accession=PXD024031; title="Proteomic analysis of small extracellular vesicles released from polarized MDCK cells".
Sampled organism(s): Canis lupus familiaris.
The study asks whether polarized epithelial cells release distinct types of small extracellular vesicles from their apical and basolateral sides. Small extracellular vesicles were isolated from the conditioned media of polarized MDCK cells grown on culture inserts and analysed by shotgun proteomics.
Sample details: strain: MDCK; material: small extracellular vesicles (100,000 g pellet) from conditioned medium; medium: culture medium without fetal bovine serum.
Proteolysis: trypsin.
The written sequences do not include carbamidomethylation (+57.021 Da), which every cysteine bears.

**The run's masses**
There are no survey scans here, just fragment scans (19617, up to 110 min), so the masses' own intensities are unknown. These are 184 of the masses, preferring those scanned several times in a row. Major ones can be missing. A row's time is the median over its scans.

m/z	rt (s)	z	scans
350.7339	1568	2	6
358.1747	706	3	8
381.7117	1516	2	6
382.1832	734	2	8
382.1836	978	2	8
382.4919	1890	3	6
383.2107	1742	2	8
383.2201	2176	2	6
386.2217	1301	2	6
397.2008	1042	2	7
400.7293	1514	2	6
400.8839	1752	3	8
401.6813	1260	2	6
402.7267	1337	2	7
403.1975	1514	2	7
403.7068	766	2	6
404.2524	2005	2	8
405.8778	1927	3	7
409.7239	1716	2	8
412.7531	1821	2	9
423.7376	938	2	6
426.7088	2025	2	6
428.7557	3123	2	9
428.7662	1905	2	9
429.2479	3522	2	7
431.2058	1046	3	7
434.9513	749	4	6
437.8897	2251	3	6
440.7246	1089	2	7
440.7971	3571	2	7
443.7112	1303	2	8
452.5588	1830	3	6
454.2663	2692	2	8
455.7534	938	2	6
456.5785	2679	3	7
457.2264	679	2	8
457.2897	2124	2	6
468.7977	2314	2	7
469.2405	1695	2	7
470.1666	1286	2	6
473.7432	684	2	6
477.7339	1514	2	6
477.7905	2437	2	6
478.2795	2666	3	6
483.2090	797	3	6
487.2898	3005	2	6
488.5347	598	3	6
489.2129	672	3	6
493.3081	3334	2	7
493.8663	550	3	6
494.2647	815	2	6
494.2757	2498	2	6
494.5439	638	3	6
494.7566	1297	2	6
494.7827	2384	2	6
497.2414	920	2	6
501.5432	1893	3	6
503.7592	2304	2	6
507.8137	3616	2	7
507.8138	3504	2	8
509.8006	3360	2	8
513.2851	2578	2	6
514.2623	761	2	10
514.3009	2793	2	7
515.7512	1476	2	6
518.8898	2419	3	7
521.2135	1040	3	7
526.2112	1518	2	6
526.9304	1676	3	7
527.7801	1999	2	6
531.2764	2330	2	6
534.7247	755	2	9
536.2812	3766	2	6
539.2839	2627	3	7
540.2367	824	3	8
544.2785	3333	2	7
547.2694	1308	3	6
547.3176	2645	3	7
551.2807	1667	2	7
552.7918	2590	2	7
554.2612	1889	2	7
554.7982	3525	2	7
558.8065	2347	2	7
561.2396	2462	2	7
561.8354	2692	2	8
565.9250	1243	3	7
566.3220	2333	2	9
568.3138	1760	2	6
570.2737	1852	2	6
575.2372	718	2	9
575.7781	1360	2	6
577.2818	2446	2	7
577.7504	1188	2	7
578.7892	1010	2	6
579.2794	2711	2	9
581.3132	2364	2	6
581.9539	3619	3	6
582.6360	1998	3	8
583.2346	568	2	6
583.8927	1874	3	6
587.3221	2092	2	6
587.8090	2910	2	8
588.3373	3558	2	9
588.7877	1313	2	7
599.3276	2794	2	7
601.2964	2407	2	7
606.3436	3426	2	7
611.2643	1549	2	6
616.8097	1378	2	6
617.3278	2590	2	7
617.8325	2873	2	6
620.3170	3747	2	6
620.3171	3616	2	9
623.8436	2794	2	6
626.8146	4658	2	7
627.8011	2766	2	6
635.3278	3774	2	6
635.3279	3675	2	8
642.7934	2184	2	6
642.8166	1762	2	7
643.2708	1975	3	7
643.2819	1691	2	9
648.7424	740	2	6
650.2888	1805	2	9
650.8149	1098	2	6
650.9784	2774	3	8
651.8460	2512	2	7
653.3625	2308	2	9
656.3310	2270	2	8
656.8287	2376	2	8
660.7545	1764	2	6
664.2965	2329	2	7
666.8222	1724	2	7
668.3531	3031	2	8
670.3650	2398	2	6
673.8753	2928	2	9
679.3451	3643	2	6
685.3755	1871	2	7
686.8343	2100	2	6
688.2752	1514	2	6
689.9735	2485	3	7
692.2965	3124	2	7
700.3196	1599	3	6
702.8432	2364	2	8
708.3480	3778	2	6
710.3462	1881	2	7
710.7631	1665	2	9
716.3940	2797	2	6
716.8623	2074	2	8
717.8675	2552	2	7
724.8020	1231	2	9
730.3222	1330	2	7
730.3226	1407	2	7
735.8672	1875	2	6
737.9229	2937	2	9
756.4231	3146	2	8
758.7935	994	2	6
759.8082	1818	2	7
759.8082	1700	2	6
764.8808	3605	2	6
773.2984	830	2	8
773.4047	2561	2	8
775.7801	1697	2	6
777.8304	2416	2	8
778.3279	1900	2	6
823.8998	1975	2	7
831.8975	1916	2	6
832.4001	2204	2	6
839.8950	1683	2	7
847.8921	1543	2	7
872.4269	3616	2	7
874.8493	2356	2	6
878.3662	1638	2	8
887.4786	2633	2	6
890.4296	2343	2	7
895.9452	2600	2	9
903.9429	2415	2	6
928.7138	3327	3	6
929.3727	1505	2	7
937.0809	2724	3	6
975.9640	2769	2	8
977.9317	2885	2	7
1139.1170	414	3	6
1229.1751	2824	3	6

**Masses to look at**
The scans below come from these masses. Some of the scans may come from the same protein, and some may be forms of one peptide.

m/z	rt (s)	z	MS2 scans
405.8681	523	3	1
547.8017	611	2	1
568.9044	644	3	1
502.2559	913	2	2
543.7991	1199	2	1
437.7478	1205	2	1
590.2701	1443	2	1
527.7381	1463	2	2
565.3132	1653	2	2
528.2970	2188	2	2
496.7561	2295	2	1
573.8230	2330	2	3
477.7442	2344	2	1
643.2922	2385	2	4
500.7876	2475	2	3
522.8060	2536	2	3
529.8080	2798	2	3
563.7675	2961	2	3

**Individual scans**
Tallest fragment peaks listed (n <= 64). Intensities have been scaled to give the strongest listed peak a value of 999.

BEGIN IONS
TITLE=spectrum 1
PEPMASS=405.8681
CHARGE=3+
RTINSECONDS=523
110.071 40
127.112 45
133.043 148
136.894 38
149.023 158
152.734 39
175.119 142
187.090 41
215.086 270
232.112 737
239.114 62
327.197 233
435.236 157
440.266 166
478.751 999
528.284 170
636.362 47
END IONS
ID: CVSSEGRPPAR (prob. 99%)
Protein: PVR cell adhesion molecule (PVR, A0A8P0N7E0)
Annotation: 133.043 -> a1, 175.119 -> y1, 232.112 -> a2, 327.197 -> y6++, 435.236 -> y8++, 440.266 -> y4, 478.751 -> y9++, 528.284 -> y10++, 636.362 -> y6-NH3

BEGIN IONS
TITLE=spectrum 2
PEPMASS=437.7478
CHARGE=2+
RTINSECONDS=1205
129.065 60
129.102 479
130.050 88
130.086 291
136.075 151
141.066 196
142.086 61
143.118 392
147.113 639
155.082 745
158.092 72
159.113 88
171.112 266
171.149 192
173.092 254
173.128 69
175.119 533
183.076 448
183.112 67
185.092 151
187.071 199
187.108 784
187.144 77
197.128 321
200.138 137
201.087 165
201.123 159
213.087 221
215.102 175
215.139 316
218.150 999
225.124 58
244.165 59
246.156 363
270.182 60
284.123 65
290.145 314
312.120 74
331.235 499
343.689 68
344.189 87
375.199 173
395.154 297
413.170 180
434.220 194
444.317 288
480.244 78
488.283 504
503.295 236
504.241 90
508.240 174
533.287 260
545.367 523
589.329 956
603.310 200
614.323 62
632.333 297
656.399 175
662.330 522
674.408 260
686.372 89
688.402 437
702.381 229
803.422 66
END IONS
ID: EAETLIAK (prob. 99%)
Protein: T-complex protein 1 subunit beta (LOC100686930, A0A8C0QNN5)
Annotation: 129.102 -> y1-H2O, 130.086 -> y1-NH3, 147.113 -> y1, 173.092 -> a2, 183.076 -> b2-H2O, 200.138 -> y2-H2O, 201.087 -> b2, 201.123 -> y2-NH3, 218.150 -> y2, 312.120 -> b3-H2O, 331.235 -> y3, 413.170 -> b4-H2O, 444.317 -> y4, 545.367 -> y5, 656.399 -> y6-H2O, 674.408 -> y6
Further peaks fit a co-eluting peptide: ADVTLEAR (2+), giving 175.119 -> y1, 187.071 -> b2, 246.156 -> y2, 375.199 -> y3, 488.283 -> y4, 589.329 -> y5, 688.402 -> y6, 803.422 -> y7

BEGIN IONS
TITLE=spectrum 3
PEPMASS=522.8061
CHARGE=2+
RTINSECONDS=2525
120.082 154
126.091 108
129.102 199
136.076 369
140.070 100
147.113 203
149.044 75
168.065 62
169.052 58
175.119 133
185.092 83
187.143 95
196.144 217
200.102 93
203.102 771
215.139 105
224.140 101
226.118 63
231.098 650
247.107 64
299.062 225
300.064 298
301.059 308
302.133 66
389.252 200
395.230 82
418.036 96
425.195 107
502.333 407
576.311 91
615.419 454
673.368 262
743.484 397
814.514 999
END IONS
ID: TEAQLLLTR (prob. 99%)
Protein: Laminin subunit alpha-3 (LAMA3, A0A8C0P419)
Annotation: 175.119 -> y1, 187.143 -> LT-CO internal, 200.102 -> AQ internal, 203.102 -> a2, 215.139 -> LT internal, 231.098 -> b2, 302.133 -> b3, 389.252 -> y3, 502.333 -> y4, 615.419 -> y5, 743.484 -> y6, 814.514 -> y7

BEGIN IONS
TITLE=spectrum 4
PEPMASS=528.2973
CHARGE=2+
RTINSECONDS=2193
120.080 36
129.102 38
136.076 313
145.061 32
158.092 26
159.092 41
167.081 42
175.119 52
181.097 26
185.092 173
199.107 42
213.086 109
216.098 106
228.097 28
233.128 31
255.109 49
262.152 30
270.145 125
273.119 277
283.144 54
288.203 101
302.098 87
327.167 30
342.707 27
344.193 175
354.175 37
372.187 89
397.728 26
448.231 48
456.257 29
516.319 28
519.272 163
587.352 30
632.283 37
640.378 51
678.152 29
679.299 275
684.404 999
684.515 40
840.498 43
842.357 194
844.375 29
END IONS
ID: SGAGVPAVELR (prob. 99%)
Protein: Nicastrin (NCSTN, A0A8I3QNM5)
Annotation: 145.061 -> b2, 158.092 -> y1-NH3, 175.119 -> y1, 216.098 -> b3, 255.109 -> b4-H2O, 273.119 -> b4, 288.203 -> y2, 342.707 -> y6++, 344.193 -> a5, 354.175 -> b5-H2O, 372.187 -> b5, 516.319 -> y4, 587.352 -> y5, 684.404 -> y6, 840.498 -> y8
Further peaks fit a co-eluting peptide: DPYCAWSR (2+), giving 213.086 -> b2, 262.152 -> y2, 448.231 -> y3, 519.272 -> y4, 679.299 -> y5, 842.357 -> y6

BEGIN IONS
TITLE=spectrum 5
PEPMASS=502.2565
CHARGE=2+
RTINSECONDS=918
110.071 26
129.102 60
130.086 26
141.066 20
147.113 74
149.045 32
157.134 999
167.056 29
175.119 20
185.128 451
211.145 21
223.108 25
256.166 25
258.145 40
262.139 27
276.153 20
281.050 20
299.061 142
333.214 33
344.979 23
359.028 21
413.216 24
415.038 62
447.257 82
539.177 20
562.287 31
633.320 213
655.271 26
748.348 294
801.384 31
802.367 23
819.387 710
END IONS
ID: ALADADNSVK (prob. 99%)
Protein: Laminin subunit alpha-3 (LAMA3, A0A8C0P419)
Annotation: 129.102 -> y1-H2O, 130.086 -> y1-NH3, 147.113 -> y1, 157.134 -> a2, 185.128 -> b2, 256.166 -> b3, 333.214 -> y3, 447.257 -> y4, 562.287 -> y5, 633.320 -> y6, 748.348 -> y7, 802.367 -> y8-NH3, 819.387 -> y8

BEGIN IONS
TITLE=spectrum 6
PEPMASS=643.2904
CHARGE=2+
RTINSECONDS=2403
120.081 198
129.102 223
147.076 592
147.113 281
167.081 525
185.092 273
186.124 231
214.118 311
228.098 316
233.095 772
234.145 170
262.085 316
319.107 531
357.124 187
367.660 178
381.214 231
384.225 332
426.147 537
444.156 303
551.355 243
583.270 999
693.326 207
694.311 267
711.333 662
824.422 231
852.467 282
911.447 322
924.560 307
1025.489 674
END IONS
ID: EMNSLQSDFSK (prob. 99%)
Protein: Laminin subunit alpha-3 (LAMA3, A0A8C0P419)
Annotation: 120.081 -> imm F, 129.102 -> y1-H2O, 147.113 -> y1, 233.095 -> a2, 234.145 -> y2, 357.124 -> b3-H2O, 381.214 -> y3, 444.156 -> b4-H2O, 583.270 -> y5, 693.326 -> y6-H2O, 694.311 -> y6-NH3, 711.333 -> y6, 824.422 -> y7, 911.447 -> y8, 1025.489 -> y9

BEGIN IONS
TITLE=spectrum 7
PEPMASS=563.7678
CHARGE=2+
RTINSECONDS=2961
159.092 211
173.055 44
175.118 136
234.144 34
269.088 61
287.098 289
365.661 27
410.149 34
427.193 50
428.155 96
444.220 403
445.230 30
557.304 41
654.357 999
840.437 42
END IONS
ID: DGNWPIPGDR (prob. 99%)
Protein: Renin receptor (A0A8C0RIN1)
Annotation: 159.092 -> imm W, 173.055 -> b2, 175.118 -> y1, 269.088 -> b3-H2O, 287.098 -> b3, 427.193 -> y4-NH3, 444.220 -> y4, 557.304 -> y5, 654.357 -> y6, 840.437 -> y7

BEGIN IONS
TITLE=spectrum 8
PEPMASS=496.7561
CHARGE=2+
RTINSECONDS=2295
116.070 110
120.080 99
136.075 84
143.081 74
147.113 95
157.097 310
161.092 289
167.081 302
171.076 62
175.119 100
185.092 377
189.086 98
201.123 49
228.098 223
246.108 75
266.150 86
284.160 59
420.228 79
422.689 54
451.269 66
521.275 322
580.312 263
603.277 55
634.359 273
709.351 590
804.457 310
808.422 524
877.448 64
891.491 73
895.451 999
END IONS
ID: PSVEELYR (prob. 99%)
Protein: Apoptosis inhibitor 5 (API5, A0A8P0SC54)
Annotation: 136.075 -> imm Y, 157.097 -> a2, 167.081 -> b2-H2O, 175.119 -> y1, 185.092 -> b2, 266.150 -> b3-H2O, 284.160 -> b3, 451.269 -> y3, 580.312 -> y4, 709.351 -> y5, 808.422 -> y6, 877.448 -> y7-H2O, 895.451 -> y7

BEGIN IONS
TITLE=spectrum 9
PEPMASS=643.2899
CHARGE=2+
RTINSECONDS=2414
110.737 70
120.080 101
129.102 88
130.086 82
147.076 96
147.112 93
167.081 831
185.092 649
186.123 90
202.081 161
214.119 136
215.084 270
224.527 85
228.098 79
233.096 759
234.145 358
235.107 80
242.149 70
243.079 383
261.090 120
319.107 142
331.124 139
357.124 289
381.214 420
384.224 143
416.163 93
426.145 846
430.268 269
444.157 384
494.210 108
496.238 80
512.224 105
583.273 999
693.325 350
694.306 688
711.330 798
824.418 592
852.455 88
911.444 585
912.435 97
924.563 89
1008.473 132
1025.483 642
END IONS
The same precursor as scan 6 and at about the same time. Shared peaks include that scan's y1, y2, y3, y5, y6, y7, y8 and y9.
ID: EMNSLQSDFSK (prob. 99%)
Protein: Laminin subunit alpha-3 (LAMA3, A0A8C0P419)
Annotation: 120.080 -> imm F, 129.102 -> y1-H2O, 130.086 -> y1-NH3, 147.112 -> y1, 202.081 -> NS internal, 233.096 -> a2, 234.145 -> y2, 235.107 -> FS internal, 242.149 -> LQ internal, 243.079 -> b2-H2O, 261.090 -> b2, 331.124 -> QSD internal, 357.124 -> b3-H2O, 381.214 -> y3, 444.157 -> b4-H2O, 496.238 -> y4, 583.273 -> y5, 693.325 -> y6-H2O, 694.306 -> y6-NH3, 711.330 -> y6, 824.418 -> y7, 911.444 -> y8, 1008.473 -> y9-NH3, 1025.483 -> y9

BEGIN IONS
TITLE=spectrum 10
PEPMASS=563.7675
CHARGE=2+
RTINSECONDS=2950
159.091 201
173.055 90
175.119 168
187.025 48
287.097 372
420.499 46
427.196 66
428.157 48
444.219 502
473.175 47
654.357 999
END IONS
Same precursor as scan 7 and at about the same time. Shared peaks include scan 7's b2, b3, y1, y4 and y6.
ID: DGNWPIPGDR (prob. 99%)
Protein: Renin receptor (A0A8C0RIN1)
Annotation: 159.091 -> imm W, 173.055 -> b2, 175.119 -> y1, 287.097 -> b3, 427.196 -> y4-NH3, 444.219 -> y4, 473.175 -> b4, 654.357 -> y6

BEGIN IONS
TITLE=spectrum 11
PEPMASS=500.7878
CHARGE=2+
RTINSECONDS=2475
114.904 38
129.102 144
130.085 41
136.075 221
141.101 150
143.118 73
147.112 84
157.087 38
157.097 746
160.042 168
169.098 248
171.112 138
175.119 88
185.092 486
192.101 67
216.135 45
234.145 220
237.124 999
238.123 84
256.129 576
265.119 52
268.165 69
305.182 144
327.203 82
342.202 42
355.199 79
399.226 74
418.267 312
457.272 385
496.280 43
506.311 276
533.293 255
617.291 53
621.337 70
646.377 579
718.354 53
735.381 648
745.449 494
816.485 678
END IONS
ID: SPAVLDLASK (prob. 99%)
Protein: Laminin subunit alpha-3 (LAMA3, A0A8C0P419)
Annotation: 129.102 -> y1-H2O, 130.085 -> y1-NH3, 141.101 -> PA-CO internal, 143.118 -> AV-CO internal, 147.112 -> y1, 157.097 -> a2, 169.098 -> PA internal, 171.112 -> AV internal, 185.092 -> b2, 216.135 -> y2-H2O, 234.145 -> y2, 256.129 -> b3, 268.165 -> PAV internal, 305.182 -> y3, 327.203 -> a4, 342.202 -> LDL internal, 355.199 -> b4, 399.226 -> AVLD internal, 418.267 -> y4, 457.272 -> y9++, 496.280 -> PAVLD internal, 533.293 -> y5, 646.377 -> y6, 745.449 -> y7, 816.485 -> y8

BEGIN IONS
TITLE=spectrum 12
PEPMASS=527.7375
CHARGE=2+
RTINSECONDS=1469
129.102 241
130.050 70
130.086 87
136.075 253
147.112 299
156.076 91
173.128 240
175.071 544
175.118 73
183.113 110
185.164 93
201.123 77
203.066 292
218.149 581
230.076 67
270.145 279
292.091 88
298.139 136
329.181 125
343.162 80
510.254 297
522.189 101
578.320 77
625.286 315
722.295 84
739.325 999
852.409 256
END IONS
ID: DSLNDYEAK (prob. 99%)
Protein: Laminin subunit alpha-3 (LAMA3, A0A8C0P419)
Annotation: 129.102 -> y1-H2O, 130.086 -> y1-NH3, 136.075 -> imm Y, 147.112 -> y1, 175.071 -> a2, 201.123 -> y2-NH3, 203.066 -> b2, 218.149 -> y2, 230.076 -> ND internal, 298.139 -> b3-H2O, 329.181 -> y3-H2O, 343.162 -> LND internal, 510.254 -> y4, 625.286 -> y5, 722.295 -> y6-NH3, 739.325 -> y6, 852.409 -> y7

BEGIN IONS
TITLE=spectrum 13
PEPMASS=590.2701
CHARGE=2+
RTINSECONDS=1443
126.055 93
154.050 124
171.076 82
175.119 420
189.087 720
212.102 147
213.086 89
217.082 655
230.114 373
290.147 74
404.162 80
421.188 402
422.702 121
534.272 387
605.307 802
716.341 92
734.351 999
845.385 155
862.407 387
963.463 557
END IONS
ID: SETQEAIMDR (prob. 99%)
Protein: Laminin subunit alpha-3 (LAMA3, A0A8C0P419)
Annotation: 175.119 -> y1, 189.087 -> a2, 212.102 -> TQ-H2O internal, 217.082 -> b2, 230.114 -> TQ internal, 290.147 -> y2, 404.162 -> y3-NH3, 421.188 -> y3, 422.702 -> y7-H2O++, 534.272 -> y4, 605.307 -> y5, 716.341 -> y6-H2O, 734.351 -> y6, 845.385 -> y7-NH3, 862.407 -> y7, 963.463 -> y8

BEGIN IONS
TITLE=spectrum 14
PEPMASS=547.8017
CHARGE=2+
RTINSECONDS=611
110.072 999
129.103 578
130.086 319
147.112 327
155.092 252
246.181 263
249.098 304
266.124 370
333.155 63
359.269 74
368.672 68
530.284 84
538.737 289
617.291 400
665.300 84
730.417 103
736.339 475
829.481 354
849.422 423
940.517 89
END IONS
ID: HQVENGALVK (prob. 99%)
Protein: Laminin subunit alpha-3 (LAMA3, A0A8C0P419)
Annotation: 110.072 -> imm H, 129.103 -> y1-H2O, 130.086 -> y1-NH3, 147.112 -> y1, 246.181 -> y2, 249.098 -> b2-NH3, 266.124 -> b2, 333.155 -> b6++, 359.269 -> y3, 368.672 -> b7++, 665.300 -> b6, 730.417 -> y7, 736.339 -> b7, 829.481 -> y8, 849.422 -> b8, 940.517 -> y9-NH3

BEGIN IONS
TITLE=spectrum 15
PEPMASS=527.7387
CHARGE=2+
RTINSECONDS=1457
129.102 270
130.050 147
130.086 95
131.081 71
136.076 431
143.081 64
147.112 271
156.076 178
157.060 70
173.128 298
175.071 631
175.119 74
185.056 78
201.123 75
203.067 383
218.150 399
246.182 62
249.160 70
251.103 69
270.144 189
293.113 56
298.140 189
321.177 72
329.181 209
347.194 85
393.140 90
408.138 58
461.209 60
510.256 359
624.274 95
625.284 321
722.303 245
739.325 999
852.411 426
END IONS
Same precursor as scan 12 and at about the same time. Recurring here: that scan's b2, y1, y2, y4, y5, y6 and y7.
ID: DSLNDYEAK (prob. 99%)
Protein: Laminin subunit alpha-3 (LAMA3, A0A8C0P419)
Annotation: 129.102 -> y1-H2O, 130.086 -> y1-NH3, 136.076 -> imm Y, 147.112 -> y1, 175.071 -> a2, 185.056 -> b2-H2O, 201.123 -> y2-NH3, 203.067 -> b2, 218.150 -> y2, 293.113 -> YE internal, 298.140 -> b3-H2O, 329.181 -> y3-H2O, 347.194 -> y3, 393.140 -> NDY internal, 408.138 -> DYE internal, 510.256 -> y4, 625.284 -> y5, 722.303 -> y6-NH3, 739.325 -> y6, 852.411 -> y7

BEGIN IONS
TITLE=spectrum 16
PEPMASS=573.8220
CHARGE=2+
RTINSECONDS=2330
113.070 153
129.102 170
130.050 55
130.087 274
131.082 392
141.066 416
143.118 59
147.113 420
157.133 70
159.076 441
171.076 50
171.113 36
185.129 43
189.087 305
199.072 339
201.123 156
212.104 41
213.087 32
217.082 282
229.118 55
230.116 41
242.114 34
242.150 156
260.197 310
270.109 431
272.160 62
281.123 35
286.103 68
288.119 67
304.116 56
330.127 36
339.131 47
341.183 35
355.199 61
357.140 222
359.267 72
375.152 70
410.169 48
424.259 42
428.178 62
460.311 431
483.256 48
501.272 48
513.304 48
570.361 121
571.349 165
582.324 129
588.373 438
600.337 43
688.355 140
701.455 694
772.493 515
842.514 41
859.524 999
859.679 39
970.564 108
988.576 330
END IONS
ID: ASESALQTVIK (prob. 99%)
Protein: Laminin subunit alpha-3 (LAMA3, A0A8C0P419)
Annotation: 129.102 -> y1-H2O, 130.087 -> y1-NH3, 131.082 -> a2, 141.066 -> b2-H2O, 147.113 -> y1, 157.133 -> AL-CO internal, 159.076 -> b2, 185.129 -> AL internal, 189.087 -> SE-CO internal, 199.072 -> SE-H2O internal, 201.123 -> TV internal, 217.082 -> SE internal, 242.150 -> LQ internal, 260.197 -> y2, 270.109 -> b3-H2O, 272.160 -> SAL internal, 286.103 -> SES-H2O internal, 288.119 -> b3, 304.116 -> SES internal, 357.140 -> b4-H2O, 359.267 -> y3, 375.152 -> b4, 428.178 -> b5-H2O, 460.311 -> y4, 570.361 -> y5-H2O, 571.349 -> y5-NH3, 588.373 -> y5, 701.455 -> y6, 772.493 -> y7, 859.524 -> y8, 970.564 -> y9-H2O, 988.576 -> y9

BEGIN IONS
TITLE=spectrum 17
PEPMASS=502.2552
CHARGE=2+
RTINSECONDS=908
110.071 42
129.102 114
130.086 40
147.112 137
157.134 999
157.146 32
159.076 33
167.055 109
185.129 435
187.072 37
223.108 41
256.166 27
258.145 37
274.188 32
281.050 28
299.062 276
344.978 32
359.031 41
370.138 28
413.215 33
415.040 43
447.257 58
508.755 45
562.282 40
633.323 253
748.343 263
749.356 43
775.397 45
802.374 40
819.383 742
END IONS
The same precursor as scan 5 and at about the same time. Shared peaks include scan 5's b2, b3, y1, y4, y5, y6, y7 and y8.
ID: ALADADNSVK (prob. 99%)
Protein: Laminin subunit alpha-3 (LAMA3, A0A8C0P419)
Annotation: 129.102 -> y1-H2O, 130.086 -> y1-NH3, 147.112 -> y1, 157.134 -> a2, 159.076 -> AD-CO internal, 185.129 -> b2, 187.072 -> AD internal, 256.166 -> b3, 447.257 -> y4, 562.282 -> y5, 633.323 -> y6, 748.343 -> y7, 819.383 -> y8

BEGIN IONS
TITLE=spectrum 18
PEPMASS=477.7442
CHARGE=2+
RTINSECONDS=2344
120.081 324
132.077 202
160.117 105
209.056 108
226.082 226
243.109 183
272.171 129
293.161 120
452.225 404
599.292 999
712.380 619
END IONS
ID: NQLFNYR (prob. 98%)
Protein: Laminin subunit alpha-3 (LAMA3, A0A8C0P419)
Annotation: 120.081 -> imm F, 226.082 -> b2-NH3, 243.109 -> b2, 452.225 -> y3, 599.292 -> y4, 712.380 -> y5

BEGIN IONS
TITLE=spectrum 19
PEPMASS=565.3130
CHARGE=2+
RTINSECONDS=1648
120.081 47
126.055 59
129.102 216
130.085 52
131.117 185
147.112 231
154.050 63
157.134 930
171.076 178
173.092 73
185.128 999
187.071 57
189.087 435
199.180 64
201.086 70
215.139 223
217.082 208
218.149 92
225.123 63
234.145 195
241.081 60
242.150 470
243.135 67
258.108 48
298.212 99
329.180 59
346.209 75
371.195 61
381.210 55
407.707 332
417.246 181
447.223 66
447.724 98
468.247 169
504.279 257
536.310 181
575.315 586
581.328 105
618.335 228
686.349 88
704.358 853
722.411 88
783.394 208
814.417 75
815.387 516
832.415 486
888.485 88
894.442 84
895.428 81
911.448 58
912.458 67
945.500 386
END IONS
ID: ALLQEASAQAK (prob. 99%)
Protein: Laminin subunit alpha-3 (LAMA3, A0A8C0P419)
Annotation: 129.102 -> y1-H2O, 130.085 -> y1-NH3, 147.112 -> y1, 157.134 -> a2, 173.092 -> EA-CO internal, 185.128 -> b2, 201.086 -> EA internal, 218.149 -> y2, 242.150 -> LQ internal, 258.108 -> QE internal, 298.212 -> b3, 329.180 -> y3-NH3, 346.209 -> y3, 371.195 -> LQE internal, 407.707 -> y8-H2O++, 417.246 -> y4, 504.279 -> y5, 575.315 -> y6, 686.349 -> y7-H2O, 704.358 -> y7, 815.387 -> y8-NH3, 832.415 -> y8, 945.500 -> y9

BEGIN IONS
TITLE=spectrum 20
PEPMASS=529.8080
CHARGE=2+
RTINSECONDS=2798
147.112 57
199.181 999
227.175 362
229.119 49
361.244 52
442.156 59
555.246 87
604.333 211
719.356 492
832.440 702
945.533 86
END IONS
ID: LLIDDQTLK (prob. 99%)
Protein: Laminin subunit alpha-3 (LAMA3, A0A8C0P419)
Annotation: 147.112 -> y1, 199.181 -> a2, 227.175 -> b2, 229.119 -> ID internal, 361.244 -> y3, 604.333 -> y5, 719.356 -> y6, 832.440 -> y7

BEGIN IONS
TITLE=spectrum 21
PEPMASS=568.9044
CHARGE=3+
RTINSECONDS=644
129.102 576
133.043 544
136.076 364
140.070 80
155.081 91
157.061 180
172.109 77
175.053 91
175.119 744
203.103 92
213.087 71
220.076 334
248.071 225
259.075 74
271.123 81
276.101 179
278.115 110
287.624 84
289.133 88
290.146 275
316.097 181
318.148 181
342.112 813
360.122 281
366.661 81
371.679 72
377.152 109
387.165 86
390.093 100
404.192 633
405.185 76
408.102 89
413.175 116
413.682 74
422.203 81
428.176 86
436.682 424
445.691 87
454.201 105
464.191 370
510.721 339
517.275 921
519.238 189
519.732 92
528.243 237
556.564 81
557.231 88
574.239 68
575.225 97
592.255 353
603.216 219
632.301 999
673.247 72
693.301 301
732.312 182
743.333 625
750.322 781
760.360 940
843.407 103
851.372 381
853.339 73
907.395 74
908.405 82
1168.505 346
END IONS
ID: CSCKPGYTGTQCER at M+1 (prob. 99%)
Protein: Laminin subunit alpha-3 (LAMA3, A0A8C0P419)
Annotation: 133.043 -> a1, 136.076 -> imm Y, 175.119 -> y1, 220.076 -> a2, 248.071 -> b2, 287.624 -> y4-H2O++, 318.148 -> PGY internal, 366.661 -> y6-H2O++, 390.093 -> b3-H2O, 408.102 -> b3, 464.191 -> y3, 574.239 -> y4-H2O, 575.225 -> y4-NH3, 592.255 -> y4, 673.247 -> b6-NH3, 693.301 -> y5, 732.312 -> y6-H2O, 750.322 -> y6, 851.372 -> y7, 853.339 -> b7, 1168.505 -> y10

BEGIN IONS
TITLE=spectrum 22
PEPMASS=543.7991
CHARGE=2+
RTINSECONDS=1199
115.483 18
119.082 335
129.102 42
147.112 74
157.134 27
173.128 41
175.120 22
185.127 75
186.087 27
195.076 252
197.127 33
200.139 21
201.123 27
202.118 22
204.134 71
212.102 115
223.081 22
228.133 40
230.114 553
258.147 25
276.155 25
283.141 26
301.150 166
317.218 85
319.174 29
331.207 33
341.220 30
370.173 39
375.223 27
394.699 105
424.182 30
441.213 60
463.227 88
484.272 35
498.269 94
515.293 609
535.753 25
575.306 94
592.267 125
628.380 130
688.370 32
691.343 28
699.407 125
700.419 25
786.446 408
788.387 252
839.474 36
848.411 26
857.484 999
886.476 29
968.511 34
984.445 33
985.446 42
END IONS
ID: TQASAIPVGSR (prob. 99%)
Protein: Tubulin-folding cofactor B (TBCB, A0A8P0N931)
Annotation: 157.134 -> AI-CO internal, 175.120 -> y1, 185.127 -> AI internal, 197.127 -> PV internal, 202.118 -> a2, 212.102 -> b2-H2O, 230.114 -> b2, 258.147 -> y5++, 283.141 -> b3-H2O, 301.150 -> b3, 319.174 -> y3, 370.173 -> b4-H2O, 441.213 -> b5-H2O, 484.272 -> y10-H2O++, 498.269 -> y5-NH3, 515.293 -> y5, 628.380 -> y6, 699.407 -> y7, 786.446 -> y8, 839.474 -> y9-H2O, 857.484 -> y9, 968.511 -> y10-NH3

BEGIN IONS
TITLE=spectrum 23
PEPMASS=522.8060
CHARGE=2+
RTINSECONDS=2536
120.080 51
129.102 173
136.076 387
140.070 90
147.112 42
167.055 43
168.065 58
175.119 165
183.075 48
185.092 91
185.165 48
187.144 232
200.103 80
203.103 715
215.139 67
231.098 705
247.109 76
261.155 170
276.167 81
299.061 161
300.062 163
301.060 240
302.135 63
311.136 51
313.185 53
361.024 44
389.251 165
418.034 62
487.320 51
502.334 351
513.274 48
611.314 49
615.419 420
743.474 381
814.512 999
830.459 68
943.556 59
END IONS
The same precursor as scan 3 and at about the same time. The peaks in common include that scan's b2, b3, y1, y3, y4, y5, y6 and y7.
ID: TEAQLLLTR (prob. 99%)
Protein: Laminin subunit alpha-3 (LAMA3, A0A8C0P419)
Annotation: 175.119 -> y1, 187.144 -> LT-CO internal, 200.103 -> AQ internal, 203.103 -> a2, 215.139 -> LT internal, 231.098 -> b2, 276.167 -> y2, 302.135 -> b3, 313.185 -> AQL internal, 389.251 -> y3, 502.334 -> y4, 615.419 -> y5, 743.474 -> y6, 814.512 -> y7, 943.556 -> y8

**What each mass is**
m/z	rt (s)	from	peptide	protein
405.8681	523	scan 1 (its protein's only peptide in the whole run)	CVSSEGRPPAR	PVR (rests on one peptide)
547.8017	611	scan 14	HQVENGALVK	LAMA3
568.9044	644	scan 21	CSCKPGYTGTQCER at M+1	LAMA3
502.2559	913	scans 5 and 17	ALADADNSVK	LAMA3
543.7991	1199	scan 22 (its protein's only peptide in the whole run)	TQASAIPVGSR	TBCB (rests on one peptide)
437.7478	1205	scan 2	EAETLIAK	T-complex protein 1 subunit beta (A0A8C0QNN5)
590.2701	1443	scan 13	SETQEAIMDR	LAMA3
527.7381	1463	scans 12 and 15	DSLNDYEAK	LAMA3
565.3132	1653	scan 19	ALLQEASAQAK	LAMA3
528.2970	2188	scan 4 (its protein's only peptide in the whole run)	SGAGVPAVELR	NCSTN (rests on one peptide)
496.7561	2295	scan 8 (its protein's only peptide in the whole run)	PSVEELYR	API5 (rests on one peptide)
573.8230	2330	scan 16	ASESALQTVIK	LAMA3
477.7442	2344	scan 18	NQLFNYR	LAMA3
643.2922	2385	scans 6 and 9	EMNSLQSDFSK	LAMA3
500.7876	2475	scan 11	SPAVLDLASK	LAMA3
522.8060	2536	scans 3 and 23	TEAQLLLTR	LAMA3
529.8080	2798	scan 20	LLIDDQTLK	LAMA3
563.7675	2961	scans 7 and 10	DGNWPIPGDR	Renin receptor (A0A8C0RIN1)

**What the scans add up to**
- Scans 3, 5, 6, 9, 11, 12, 13, 14, 15, 16, 17, 18, 19, 20, 21 and 23: 12 peptides of Laminin subunit alpha-3 (LAMA3, A0A8C0P419). These scans cover residues 1758-1771, 1875-1881, 2000-2008, 2016-2025, 2029-2037, 2043-2053, 2075-2085, 2202-2212, 2334-2343, 2483-2492, 2864-2872 and 2909-2918 of its 3337 residues.